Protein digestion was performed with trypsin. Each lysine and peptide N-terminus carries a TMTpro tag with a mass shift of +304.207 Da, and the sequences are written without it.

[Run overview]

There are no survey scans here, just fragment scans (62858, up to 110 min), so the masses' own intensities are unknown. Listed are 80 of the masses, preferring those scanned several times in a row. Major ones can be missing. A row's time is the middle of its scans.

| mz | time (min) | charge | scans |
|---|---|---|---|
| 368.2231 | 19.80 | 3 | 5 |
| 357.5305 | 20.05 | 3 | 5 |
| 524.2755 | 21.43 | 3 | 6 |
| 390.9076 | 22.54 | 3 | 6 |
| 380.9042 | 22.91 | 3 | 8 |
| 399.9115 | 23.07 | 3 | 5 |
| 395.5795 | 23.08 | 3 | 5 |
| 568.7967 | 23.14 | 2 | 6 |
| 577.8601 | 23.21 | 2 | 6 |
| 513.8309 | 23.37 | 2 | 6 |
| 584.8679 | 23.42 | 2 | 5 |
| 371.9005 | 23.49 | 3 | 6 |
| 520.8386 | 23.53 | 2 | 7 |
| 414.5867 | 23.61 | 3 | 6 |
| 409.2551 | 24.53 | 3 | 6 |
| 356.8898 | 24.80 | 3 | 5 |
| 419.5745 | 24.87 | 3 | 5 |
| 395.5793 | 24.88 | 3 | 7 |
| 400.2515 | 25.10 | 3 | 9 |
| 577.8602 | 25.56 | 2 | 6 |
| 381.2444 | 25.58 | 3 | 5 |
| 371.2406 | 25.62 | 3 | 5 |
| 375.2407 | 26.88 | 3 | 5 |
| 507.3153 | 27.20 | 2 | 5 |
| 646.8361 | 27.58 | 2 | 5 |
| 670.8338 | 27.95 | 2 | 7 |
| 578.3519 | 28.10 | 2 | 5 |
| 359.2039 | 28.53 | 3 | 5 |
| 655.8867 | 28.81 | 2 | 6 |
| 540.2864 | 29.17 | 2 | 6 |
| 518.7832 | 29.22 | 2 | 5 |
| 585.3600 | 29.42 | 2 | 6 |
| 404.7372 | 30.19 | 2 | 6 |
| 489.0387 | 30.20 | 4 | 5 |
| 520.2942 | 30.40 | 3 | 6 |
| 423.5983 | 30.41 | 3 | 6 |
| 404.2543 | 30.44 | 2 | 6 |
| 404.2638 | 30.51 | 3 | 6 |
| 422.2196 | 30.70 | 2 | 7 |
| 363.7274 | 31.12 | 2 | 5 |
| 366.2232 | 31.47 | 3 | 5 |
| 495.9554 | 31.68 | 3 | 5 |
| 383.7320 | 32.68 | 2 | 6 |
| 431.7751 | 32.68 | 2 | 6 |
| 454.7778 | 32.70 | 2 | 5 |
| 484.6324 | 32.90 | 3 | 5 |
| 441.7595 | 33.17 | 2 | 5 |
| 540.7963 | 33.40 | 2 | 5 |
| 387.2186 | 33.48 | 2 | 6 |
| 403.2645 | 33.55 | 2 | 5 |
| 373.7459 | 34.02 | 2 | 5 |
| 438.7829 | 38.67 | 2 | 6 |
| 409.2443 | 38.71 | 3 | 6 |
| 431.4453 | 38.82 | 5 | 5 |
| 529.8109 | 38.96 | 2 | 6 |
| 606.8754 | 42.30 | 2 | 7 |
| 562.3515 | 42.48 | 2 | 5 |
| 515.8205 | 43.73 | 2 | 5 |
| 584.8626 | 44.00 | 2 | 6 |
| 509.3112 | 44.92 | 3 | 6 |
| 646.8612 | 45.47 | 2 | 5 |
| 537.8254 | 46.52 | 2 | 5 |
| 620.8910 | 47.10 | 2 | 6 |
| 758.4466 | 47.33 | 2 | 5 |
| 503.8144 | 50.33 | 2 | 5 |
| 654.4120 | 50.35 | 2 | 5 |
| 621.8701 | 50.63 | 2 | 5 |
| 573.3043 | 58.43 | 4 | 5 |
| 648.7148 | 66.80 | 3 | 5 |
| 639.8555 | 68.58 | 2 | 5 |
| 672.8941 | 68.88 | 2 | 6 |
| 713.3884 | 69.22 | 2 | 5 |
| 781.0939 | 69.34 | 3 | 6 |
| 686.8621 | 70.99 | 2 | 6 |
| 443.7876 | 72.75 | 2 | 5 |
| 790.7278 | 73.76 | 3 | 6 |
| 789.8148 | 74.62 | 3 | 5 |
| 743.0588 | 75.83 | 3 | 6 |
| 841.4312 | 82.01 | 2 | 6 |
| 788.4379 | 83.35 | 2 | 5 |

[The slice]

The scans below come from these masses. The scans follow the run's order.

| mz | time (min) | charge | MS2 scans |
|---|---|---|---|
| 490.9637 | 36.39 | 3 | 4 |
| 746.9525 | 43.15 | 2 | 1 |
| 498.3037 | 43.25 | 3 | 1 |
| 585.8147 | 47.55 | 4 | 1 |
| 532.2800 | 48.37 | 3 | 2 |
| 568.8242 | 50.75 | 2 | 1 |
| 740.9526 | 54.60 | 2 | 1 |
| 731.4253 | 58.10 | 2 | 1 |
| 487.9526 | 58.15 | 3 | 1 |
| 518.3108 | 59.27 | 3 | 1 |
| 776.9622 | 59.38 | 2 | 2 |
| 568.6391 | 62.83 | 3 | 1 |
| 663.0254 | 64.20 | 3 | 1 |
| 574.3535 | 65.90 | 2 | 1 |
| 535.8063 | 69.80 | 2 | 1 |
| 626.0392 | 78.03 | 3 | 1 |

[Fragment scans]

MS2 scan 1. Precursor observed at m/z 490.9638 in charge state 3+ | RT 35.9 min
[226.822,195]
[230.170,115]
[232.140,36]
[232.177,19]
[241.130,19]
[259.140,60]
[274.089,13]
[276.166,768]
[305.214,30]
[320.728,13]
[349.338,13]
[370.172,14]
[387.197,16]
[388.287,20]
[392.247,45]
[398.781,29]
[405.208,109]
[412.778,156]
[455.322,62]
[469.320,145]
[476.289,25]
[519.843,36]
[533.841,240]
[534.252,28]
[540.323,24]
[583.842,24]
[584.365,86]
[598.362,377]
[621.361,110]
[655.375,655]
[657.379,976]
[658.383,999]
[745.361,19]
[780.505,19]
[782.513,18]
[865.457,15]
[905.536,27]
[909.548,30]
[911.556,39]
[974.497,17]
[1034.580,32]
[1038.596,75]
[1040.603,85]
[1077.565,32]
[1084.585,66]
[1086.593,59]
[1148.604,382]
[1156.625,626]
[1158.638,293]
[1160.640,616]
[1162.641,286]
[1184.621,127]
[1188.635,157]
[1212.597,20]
Peaks accounted for: 276.166 -> y2+, 405.208 -> y3+, 534.252 -> y4+, 540.323 -> y6++, 392.247 -> b1+, 412.778 -> b2++, 469.320 -> b3++, 533.841 -> b4++, 598.362 -> b5++, 259.140 -> y2-NH3+, 387.197 -> y3-H2O+, 305.214 -> cleaved tag
Potential peptides:
#1 SKIEETR 99%

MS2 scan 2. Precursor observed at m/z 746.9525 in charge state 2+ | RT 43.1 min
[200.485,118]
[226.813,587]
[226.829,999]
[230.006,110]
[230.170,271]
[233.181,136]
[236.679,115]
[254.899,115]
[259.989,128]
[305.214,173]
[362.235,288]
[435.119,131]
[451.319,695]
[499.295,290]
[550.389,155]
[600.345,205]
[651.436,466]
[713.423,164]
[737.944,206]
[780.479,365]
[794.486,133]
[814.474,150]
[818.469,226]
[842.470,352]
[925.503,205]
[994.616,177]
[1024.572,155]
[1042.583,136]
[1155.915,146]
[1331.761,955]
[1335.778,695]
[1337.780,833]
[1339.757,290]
Peaks accounted for: 451.319 -> y1+, 550.389 -> y2+, 651.436 -> y3+, 780.479 -> y4+, 994.616 -> y6+, 362.235 -> b1+, 499.295 -> b2+, 600.345 -> b3+, 713.423 -> b4+, 842.470 -> b5+, 1042.583 -> b7+, 925.503 -> b6-H2O+, 1024.572 -> b7-H2O+, 814.474 -> a5+, 737.944 -> p-H2O++, 305.214 -> cleaved tag
Potential peptides:
#1 GHTLETVK 99%

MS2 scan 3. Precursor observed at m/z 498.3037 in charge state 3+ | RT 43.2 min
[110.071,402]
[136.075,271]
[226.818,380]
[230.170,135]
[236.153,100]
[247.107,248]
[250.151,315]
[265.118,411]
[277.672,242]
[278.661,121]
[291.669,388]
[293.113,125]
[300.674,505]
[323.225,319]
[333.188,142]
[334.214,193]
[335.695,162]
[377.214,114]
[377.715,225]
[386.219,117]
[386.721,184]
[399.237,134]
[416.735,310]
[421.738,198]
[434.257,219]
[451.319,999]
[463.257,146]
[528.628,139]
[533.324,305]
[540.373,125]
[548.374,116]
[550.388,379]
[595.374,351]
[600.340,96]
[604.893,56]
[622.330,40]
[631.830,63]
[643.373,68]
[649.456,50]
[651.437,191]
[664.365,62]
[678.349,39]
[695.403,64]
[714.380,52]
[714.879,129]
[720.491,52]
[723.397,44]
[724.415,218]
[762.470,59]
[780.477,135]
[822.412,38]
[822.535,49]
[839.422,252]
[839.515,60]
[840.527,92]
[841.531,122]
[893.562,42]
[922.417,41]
Same neutral mass as scan 2, at another charge and at about the same time. Recurring here: that scan's b3+, y1+, y2+, y3+ and y4+.
Peaks accounted for: 451.319 -> y1+, 550.388 -> y2+, 651.437 -> y3+, 780.477 -> y4+, 893.562 -> y5+, 250.151 -> b2++, 600.340 -> b3+, 300.674 -> b3++, 421.738 -> b5++, 762.470 -> y4-H2O+, 291.669 -> b3-H2O++, 463.257 -> b6-H2O++, 110.071 -> Imm-H
Potential peptides:
#1 GHTLETVK 99%

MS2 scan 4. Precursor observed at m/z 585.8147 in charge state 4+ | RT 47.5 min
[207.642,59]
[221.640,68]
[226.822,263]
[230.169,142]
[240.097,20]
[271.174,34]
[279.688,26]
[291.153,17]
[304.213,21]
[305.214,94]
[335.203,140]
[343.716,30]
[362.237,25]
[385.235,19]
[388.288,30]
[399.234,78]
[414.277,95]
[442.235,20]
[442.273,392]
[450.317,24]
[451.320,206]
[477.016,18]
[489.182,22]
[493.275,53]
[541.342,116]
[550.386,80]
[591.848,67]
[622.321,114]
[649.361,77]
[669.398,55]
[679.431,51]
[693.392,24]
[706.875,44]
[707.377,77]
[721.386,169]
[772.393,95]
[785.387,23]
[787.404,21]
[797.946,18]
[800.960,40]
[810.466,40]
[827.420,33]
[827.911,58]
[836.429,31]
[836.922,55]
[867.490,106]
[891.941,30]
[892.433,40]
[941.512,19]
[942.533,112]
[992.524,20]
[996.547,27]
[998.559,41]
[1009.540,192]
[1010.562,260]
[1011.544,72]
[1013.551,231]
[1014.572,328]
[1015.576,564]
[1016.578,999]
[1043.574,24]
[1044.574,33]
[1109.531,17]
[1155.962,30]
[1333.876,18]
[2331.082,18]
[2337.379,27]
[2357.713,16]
Peaks accounted for: 591.848 -> y7++, 649.361 -> y8++, 706.875 -> y9++, 772.393 -> y10++, 836.429 -> y11++, 442.273 -> b1+, 221.640 -> b1++, 541.342 -> b2+, 271.174 -> b2++, 669.398 -> b3+, 335.203 -> b3++, 399.234 -> b4++, 827.420 -> y11-H2O++, 827.911 -> y11-NH3++, 891.941 -> y12-NH3++, 414.277 -> a1+, 305.214 -> cleaved tag
Potential peptides:
#1 HVQQMDDFNKNTVR 99%

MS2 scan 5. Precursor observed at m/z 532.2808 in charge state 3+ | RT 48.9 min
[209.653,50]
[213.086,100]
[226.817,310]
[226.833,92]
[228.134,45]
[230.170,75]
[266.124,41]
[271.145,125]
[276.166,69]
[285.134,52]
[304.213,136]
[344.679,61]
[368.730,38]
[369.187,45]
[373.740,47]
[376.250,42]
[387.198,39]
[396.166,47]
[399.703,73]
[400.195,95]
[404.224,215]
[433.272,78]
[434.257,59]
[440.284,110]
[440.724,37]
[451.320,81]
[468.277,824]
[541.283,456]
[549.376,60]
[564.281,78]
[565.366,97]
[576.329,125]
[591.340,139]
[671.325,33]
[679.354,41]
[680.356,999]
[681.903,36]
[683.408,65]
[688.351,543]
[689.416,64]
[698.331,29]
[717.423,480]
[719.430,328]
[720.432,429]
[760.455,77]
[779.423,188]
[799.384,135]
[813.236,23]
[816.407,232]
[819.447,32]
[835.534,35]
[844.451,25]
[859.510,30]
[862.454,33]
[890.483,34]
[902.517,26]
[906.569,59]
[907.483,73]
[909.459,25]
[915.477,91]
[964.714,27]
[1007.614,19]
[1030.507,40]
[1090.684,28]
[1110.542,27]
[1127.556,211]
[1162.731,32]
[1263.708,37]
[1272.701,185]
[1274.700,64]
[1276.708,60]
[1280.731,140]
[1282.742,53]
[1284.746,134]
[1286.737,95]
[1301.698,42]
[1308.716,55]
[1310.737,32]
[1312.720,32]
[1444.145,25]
Peaks accounted for: 276.166 -> y2+, 404.224 -> y3+, 541.283 -> y4+, 271.145 -> y4++, 688.351 -> y5+, 344.679 -> y5++, 816.407 -> y6+, 915.477 -> y7+, 1030.507 -> y8+, 1127.556 -> y9+, 564.281 -> y9++, 468.277 -> b1+, 680.356 -> b3+, 779.423 -> b4+, 907.483 -> b5+, 387.198 -> y3-NH3+, 671.325 -> y5-NH3+, 799.384 -> y6-NH3+, 399.703 -> y6-H2O++, 400.195 -> y6-NH3++, 440.284 -> a1+, 213.086 -> PD internal, 228.134 -> VQ internal, 266.124 -> HQ internal, 285.134 -> FH internal
Potential peptides:
#1 YPDVQFHQTR 99%
Apparently also in the isolation window: EAALAVEKR/3 at m/z 532.33, with 576.329 -> b3+, 689.416 -> b4+, 760.455 -> b5+, 835.534 -> y4+, 906.569 -> y5+, 1090.684 -> y7+

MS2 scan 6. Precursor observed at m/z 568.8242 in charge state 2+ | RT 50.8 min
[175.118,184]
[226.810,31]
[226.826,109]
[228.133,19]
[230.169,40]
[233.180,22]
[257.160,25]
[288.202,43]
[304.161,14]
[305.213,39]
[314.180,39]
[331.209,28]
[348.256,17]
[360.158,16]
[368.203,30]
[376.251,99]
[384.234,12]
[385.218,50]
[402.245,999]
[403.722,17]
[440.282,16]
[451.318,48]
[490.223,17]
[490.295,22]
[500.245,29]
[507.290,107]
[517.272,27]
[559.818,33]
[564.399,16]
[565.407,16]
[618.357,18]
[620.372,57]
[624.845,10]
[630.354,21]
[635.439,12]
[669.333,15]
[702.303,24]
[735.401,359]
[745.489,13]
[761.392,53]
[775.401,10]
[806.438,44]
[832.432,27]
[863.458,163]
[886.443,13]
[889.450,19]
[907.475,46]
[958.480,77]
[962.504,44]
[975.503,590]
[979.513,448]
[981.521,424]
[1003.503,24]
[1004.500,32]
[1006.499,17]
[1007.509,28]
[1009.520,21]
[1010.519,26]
Peaks accounted for: 175.118 -> y1+, 331.209 -> y3+, 402.245 -> y4+, 517.272 -> y5+, 630.354 -> y6+, 761.392 -> y7+, 376.251 -> b1+, 507.290 -> b2+, 620.372 -> b3+, 735.401 -> b4+, 806.438 -> b5+, 863.458 -> b6+, 257.160 -> y2-NH3+, 314.180 -> y3-NH3+, 384.234 -> y4-H2O+, 385.218 -> y4-NH3+, 500.245 -> y5-NH3+, 348.256 -> a1+, 559.818 -> p-H2O++, 228.133 -> AGV internal, 360.158 -> MID internal, 305.213 -> cleaved tag
Potential peptides:
#1 AMIDAGVR 99%

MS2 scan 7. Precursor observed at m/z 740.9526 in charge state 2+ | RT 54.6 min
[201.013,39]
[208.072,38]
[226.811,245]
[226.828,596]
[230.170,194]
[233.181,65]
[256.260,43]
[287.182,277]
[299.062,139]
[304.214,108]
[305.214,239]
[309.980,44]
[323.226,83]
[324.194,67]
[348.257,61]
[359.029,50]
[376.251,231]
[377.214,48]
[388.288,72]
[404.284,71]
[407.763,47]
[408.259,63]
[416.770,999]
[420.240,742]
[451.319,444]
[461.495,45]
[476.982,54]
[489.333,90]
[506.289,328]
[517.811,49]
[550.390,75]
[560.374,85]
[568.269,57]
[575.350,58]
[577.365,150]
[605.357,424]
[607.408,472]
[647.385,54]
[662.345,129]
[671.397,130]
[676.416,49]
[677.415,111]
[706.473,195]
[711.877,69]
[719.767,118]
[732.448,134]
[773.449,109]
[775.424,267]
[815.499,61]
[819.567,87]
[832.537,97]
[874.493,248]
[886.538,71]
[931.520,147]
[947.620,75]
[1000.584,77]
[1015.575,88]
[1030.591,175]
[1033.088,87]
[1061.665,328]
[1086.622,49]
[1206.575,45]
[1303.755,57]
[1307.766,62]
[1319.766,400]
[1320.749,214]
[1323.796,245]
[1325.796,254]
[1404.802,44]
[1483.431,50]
Peaks accounted for: 451.319 -> y1+, 550.390 -> y2+, 607.408 -> y3+, 706.473 -> y4+, 819.567 -> y5+, 947.620 -> y6+, 1061.665 -> y7+, 420.240 -> b1+, 662.345 -> b3+, 775.424 -> b4+, 874.493 -> b5+, 931.520 -> b6+, 1030.591 -> b7+, 506.289 -> a2+, 732.448 -> p-NH3++, 305.214 -> cleaved tag
Potential peptides:
#1 N[Deamidated]NQLVGVK 99%

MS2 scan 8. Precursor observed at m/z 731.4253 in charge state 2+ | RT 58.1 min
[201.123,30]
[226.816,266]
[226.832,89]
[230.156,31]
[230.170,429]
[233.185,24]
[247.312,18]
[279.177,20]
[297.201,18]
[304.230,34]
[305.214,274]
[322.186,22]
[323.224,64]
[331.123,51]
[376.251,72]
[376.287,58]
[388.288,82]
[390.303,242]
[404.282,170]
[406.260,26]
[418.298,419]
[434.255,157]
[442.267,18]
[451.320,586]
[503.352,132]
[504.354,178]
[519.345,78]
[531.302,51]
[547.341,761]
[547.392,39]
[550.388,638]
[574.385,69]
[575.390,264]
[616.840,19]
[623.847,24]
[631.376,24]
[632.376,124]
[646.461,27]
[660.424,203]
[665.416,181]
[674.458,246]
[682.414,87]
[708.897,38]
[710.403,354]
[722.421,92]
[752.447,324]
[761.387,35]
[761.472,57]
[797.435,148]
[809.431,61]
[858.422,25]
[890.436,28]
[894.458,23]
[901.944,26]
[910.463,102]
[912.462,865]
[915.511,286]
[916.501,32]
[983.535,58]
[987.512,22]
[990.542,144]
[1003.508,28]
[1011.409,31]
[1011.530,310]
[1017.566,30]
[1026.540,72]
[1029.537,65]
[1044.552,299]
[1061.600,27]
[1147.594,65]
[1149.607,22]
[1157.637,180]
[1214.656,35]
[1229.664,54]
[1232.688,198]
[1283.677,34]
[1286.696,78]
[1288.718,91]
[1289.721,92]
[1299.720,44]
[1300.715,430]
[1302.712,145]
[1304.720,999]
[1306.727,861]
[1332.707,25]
Peaks accounted for: 451.320 -> y1+, 550.388 -> y2+, 665.416 -> y3+, 752.447 -> y4+, 915.511 -> y5+, 1044.552 -> y6+, 418.298 -> b1+, 547.341 -> b2+, 710.403 -> b3+, 797.435 -> b4+, 912.462 -> b5+, 1011.530 -> b6+, 1026.540 -> y6-H2O+, 894.458 -> b5-H2O+, 390.303 -> a1+, 519.345 -> a2+, 682.414 -> a3+, 983.535 -> a6+, 722.421 -> p-H2O++, 305.214 -> cleaved tag
Potential peptides:
#1 LEYSDVK 99%

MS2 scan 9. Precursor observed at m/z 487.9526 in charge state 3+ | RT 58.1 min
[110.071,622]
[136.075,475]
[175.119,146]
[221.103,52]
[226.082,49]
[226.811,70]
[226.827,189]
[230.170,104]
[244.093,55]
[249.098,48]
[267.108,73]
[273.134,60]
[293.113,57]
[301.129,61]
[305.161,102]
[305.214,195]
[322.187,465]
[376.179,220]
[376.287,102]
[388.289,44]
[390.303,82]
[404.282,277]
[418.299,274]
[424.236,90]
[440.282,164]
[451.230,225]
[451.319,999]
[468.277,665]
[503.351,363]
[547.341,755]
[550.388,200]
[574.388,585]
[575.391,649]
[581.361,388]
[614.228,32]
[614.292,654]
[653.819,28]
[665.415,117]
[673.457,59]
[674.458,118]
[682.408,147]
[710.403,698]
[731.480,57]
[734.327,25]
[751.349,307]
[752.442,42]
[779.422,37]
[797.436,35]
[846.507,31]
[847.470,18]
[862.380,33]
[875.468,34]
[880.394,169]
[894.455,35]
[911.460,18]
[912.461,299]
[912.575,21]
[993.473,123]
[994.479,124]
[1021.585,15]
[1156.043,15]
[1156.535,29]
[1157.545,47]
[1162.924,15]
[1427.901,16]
The same neutral mass as scan 8, in a different charge state and at about the same time. Shared peaks include that scan's b2+, b3+, b4+, b5+, y1+, y2+, y3+ and y4+.
Peaks accounted for: 451.319 -> y1+, 550.388 -> y2+, 665.415 -> y3+, 752.442 -> y4+, 418.299 -> b1+, 547.341 -> b2+, 710.403 -> b3+, 797.436 -> b4+, 912.461 -> b5+, 779.422 -> b4-H2O+, 894.455 -> b5-H2O+, 390.303 -> a1+, 682.408 -> a3+, 136.075 -> Imm-Y, 305.214 -> cleaved tag
Potential peptides:
#1 LEYSDVK 99%
Apparently also in the isolation window: YLEHYEFR/3 at m/z 487.59, with 175.119 -> y1+, 322.187 -> y2+, 451.230 -> y3+, 581.361 -> b2+, 614.292 -> y4+, 751.349 -> y5+, 880.394 -> y6+, 993.473 -> y7+

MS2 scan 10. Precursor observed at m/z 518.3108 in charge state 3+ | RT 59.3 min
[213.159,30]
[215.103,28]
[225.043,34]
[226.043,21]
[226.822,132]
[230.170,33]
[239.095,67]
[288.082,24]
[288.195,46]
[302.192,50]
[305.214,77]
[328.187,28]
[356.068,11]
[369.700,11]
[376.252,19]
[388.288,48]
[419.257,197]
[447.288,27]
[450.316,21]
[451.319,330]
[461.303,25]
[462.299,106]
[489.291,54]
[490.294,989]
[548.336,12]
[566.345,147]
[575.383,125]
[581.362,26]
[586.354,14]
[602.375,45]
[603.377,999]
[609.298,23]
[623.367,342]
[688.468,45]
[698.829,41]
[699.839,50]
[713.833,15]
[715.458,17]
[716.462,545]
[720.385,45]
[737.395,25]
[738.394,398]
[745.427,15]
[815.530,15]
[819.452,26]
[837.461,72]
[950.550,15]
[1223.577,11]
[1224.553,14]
Peaks accounted for: 451.319 -> y1+, 566.345 -> y2+, 623.367 -> y3+, 738.394 -> y4+, 369.700 -> y4++, 837.461 -> y5+, 950.550 -> y6+, 419.257 -> b1+, 490.294 -> b2+, 603.377 -> b3+, 716.462 -> b4+, 815.530 -> b5+, 548.336 -> y2-H2O+, 720.385 -> y4-H2O+, 819.452 -> y5-H2O+, 586.354 -> b3-NH3+, 462.299 -> a2+, 575.383 -> a3+, 688.468 -> a4+, 213.159 -> LV internal, 215.103 -> VD internal, 288.082 -> DGD internal, 328.187 -> LVD internal, 305.214 -> cleaved tag
Potential peptides:
#1 NAILVDGDK 99%

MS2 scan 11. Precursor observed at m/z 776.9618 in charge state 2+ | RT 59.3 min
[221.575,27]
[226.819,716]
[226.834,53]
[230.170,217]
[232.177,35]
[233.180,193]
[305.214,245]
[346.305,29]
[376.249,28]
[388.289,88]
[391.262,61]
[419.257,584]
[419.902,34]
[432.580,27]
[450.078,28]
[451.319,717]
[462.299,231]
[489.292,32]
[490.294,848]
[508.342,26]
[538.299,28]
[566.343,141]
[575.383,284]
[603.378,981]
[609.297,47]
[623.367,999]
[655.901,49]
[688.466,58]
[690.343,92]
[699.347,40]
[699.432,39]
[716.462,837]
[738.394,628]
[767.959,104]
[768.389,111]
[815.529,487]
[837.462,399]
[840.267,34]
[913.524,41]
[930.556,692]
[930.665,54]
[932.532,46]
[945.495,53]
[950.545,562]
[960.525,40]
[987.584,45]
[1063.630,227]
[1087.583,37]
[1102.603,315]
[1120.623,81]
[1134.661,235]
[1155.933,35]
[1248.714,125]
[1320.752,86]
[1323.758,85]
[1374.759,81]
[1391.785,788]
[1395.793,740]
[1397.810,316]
The same neutral mass as scan 10, at another charge and at about the same time. Shared peaks include that scan's b4+, b5+, y1+, y2+, y3+, y4+, y5+ and y6+.
Peaks accounted for: 451.319 -> y1+, 566.343 -> y2+, 623.367 -> y3+, 738.394 -> y4+, 837.462 -> y5+, 950.545 -> y6+, 1063.630 -> y7+, 1134.661 -> y8+, 419.257 -> b1+, 490.294 -> b2+, 603.378 -> b3+, 716.462 -> b4+, 815.529 -> b5+, 930.556 -> b6+, 987.584 -> b7+, 1102.603 -> b8+, 932.532 -> y6-H2O+, 699.432 -> b4-NH3+, 913.524 -> b6-NH3+, 391.262 -> a1+, 462.299 -> a2+, 575.383 -> a3+, 688.466 -> a4+, 767.959 -> p-H2O++, 305.214 -> cleaved tag
Potential peptides:
#1 NAILVDGDK 99%

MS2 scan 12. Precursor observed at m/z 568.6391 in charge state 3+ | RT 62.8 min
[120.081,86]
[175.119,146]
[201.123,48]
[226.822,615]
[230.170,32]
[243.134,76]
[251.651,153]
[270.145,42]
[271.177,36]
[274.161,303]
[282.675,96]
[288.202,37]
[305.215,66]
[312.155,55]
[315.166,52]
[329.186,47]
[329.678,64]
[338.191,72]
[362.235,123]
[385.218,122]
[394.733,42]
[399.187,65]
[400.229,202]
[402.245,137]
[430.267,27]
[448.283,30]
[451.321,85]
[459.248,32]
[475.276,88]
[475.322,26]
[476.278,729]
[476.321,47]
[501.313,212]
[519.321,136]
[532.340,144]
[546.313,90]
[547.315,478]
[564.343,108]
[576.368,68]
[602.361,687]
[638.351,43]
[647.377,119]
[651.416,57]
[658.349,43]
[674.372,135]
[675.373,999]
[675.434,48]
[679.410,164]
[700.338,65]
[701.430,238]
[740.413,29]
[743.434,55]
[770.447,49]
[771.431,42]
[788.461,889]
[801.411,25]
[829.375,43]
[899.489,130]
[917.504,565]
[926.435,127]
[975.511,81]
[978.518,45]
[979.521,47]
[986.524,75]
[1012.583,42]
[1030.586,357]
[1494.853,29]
Peaks accounted for: 175.119 -> y1+, 400.229 -> y3+, 700.338 -> y6+, 829.375 -> y7+, 926.435 -> y8+, 362.235 -> b1+, 475.322 -> b2+, 532.340 -> b3+, 679.410 -> b4+, 651.416 -> a4+, 120.081 -> Imm-F, 305.215 -> cleaved tag
Potential peptides:
#1 GLGFVPENADPQR 90%
Apparently also in the isolation window: GNAQLESVTVNLR/3 at m/z 568.99, with 288.202 -> y2+, 402.245 -> y3+, 476.278 -> b2+, 501.313 -> y4+, 547.315 -> b3+, 602.361 -> y5+, 675.373 -> b4+, 701.430 -> y6+, 788.461 -> b5+, 917.504 -> b6+, 1030.586 -> y9+

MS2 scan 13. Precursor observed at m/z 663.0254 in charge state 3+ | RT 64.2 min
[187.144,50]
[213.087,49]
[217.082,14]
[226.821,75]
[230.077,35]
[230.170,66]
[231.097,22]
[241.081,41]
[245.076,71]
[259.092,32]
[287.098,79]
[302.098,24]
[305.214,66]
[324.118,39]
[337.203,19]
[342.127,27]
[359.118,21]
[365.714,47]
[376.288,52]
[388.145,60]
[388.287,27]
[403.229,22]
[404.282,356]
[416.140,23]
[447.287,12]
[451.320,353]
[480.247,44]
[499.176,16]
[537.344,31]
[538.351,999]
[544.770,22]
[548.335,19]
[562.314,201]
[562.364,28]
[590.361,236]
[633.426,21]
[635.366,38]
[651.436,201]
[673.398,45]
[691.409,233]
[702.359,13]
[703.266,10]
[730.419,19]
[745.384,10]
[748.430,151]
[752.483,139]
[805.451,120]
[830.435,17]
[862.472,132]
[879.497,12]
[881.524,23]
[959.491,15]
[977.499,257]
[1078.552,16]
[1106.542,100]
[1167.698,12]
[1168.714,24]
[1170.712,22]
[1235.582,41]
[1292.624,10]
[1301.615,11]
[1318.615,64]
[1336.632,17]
Peaks accounted for: 451.320 -> y1+, 538.351 -> y2+, 651.436 -> y3+, 752.483 -> y4+, 881.524 -> y5+, 404.282 -> b1+, 590.361 -> b2+, 691.409 -> b3+, 748.430 -> b4+, 805.451 -> b5+, 862.472 -> b6+, 977.499 -> b7+, 1106.542 -> b8+, 1235.582 -> b9+, 1336.632 -> b10+, 633.426 -> y3-H2O+, 673.398 -> b3-H2O+, 730.419 -> b4-H2O+, 959.491 -> b7-H2O+, 1318.615 -> b10-H2O+, 376.288 -> a1+, 562.364 -> a2+, 1078.552 -> a8+, 213.087 -> ET-H2O internal, 217.082 -> DE-CO internal, 230.077 -> GGD internal, 231.097 -> ET internal, 241.081 -> EE-H2O internal, 245.076 -> DE internal, 259.092 -> EE internal, 287.098 -> GGGD internal, 302.098 -> GDE internal, 359.118 -> GGDE internal, 305.214 -> cleaved tag
Potential peptides:
#1 VWTGGGDEETLSK 99%

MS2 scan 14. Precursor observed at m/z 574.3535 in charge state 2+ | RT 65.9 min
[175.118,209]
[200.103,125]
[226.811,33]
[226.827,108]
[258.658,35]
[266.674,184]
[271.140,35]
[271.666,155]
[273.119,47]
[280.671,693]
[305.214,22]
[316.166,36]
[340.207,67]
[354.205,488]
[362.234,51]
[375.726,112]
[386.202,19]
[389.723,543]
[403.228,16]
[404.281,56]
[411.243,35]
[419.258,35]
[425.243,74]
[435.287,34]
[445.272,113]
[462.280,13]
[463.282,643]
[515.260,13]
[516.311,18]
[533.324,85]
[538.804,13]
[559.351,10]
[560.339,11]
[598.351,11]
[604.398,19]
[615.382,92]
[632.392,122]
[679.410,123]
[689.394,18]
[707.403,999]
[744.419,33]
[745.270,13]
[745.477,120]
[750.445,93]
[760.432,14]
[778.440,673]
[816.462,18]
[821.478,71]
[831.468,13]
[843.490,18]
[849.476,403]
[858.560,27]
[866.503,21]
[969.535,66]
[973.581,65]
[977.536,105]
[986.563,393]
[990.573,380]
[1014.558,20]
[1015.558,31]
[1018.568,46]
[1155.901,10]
Peaks accounted for: 175.118 -> y1+, 403.228 -> y3+, 516.311 -> y4+, 258.658 -> y4++, 615.382 -> y5+, 744.419 -> y6+, 404.281 -> b1+, 533.324 -> b2+, 632.392 -> b3+, 745.477 -> b4+, 858.560 -> b5+, 973.581 -> b6+, 273.119 -> y2-NH3+, 386.202 -> y3-NH3+, 598.351 -> y5-NH3+, 604.398 -> a3+, 305.214 -> cleaved tag
Potential peptides:
#1 VEVLIDR 90%

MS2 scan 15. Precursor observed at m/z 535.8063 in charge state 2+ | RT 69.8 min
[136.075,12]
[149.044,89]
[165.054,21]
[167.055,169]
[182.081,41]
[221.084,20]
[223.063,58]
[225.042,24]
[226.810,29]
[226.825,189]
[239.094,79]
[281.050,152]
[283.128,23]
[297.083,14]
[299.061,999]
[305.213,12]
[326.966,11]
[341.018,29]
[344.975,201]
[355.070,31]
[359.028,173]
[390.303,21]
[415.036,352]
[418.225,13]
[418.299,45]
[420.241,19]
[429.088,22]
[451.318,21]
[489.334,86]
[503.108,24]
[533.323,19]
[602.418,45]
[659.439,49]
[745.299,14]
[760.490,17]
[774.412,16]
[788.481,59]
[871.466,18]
Peaks accounted for: 182.081 -> y1+, 283.128 -> y2+, 418.299 -> b1+, 489.334 -> b2+, 602.418 -> b3+, 659.439 -> b4+, 788.481 -> b5+, 390.303 -> a1+, 760.490 -> a5+, 136.075 -> Imm-Y, 305.213 -> cleaved tag
Potential peptides:
#1 IALGETY 90%

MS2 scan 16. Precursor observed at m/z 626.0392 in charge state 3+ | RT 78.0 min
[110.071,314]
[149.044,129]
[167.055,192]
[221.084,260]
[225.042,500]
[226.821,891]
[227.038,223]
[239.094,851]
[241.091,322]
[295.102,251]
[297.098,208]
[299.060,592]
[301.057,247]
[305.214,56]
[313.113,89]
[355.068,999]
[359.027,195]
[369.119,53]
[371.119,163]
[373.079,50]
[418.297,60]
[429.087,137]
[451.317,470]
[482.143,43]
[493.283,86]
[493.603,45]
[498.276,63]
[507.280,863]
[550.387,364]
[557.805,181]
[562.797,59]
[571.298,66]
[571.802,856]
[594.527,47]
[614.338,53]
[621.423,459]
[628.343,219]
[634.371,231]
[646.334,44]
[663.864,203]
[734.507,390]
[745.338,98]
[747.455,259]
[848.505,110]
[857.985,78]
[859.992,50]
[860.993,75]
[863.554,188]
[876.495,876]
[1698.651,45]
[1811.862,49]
Peaks accounted for: 451.317 -> y1+, 550.387 -> y2+, 621.423 -> y3+, 734.507 -> y4+, 863.554 -> y5+, 418.297 -> b1+, 634.371 -> b3+, 747.455 -> b4+, 876.495 -> b5+, 507.280 -> b6++, 571.802 -> b7++, 628.343 -> b8++, 663.864 -> b9++, 498.276 -> b6-H2O++, 562.797 -> b7-H2O++, 848.505 -> a5+, 110.071 -> Imm-H, 305.214 -> cleaved tag
Potential peptides:
#1 ISELEHELAVK 99%

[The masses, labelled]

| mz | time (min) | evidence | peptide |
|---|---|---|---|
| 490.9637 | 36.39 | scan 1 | SKIEETR |
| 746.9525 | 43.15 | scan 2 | GHTLETVK |
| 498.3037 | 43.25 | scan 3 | GHTLETVK |
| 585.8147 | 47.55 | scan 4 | HVQQMDDFNKNTVR |
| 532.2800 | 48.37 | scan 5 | YPDVQFHQTR |
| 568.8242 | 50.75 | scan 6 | AMIDAGVR |
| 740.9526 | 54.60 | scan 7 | N[Deamidated]NQLVGVK |
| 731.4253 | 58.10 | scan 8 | LEYSDVK |
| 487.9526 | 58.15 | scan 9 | LEYSDVK |
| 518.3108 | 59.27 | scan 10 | NAILVDGDK |
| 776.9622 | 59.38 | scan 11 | NAILVDGDK |
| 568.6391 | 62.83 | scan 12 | GLGFVPENADPQR |
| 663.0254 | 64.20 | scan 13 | VWTGGGDEETLSK |
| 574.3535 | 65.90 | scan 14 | VEVLIDR |
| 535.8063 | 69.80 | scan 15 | IALGETY |
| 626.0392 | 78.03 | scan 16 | ISELEHELAVK |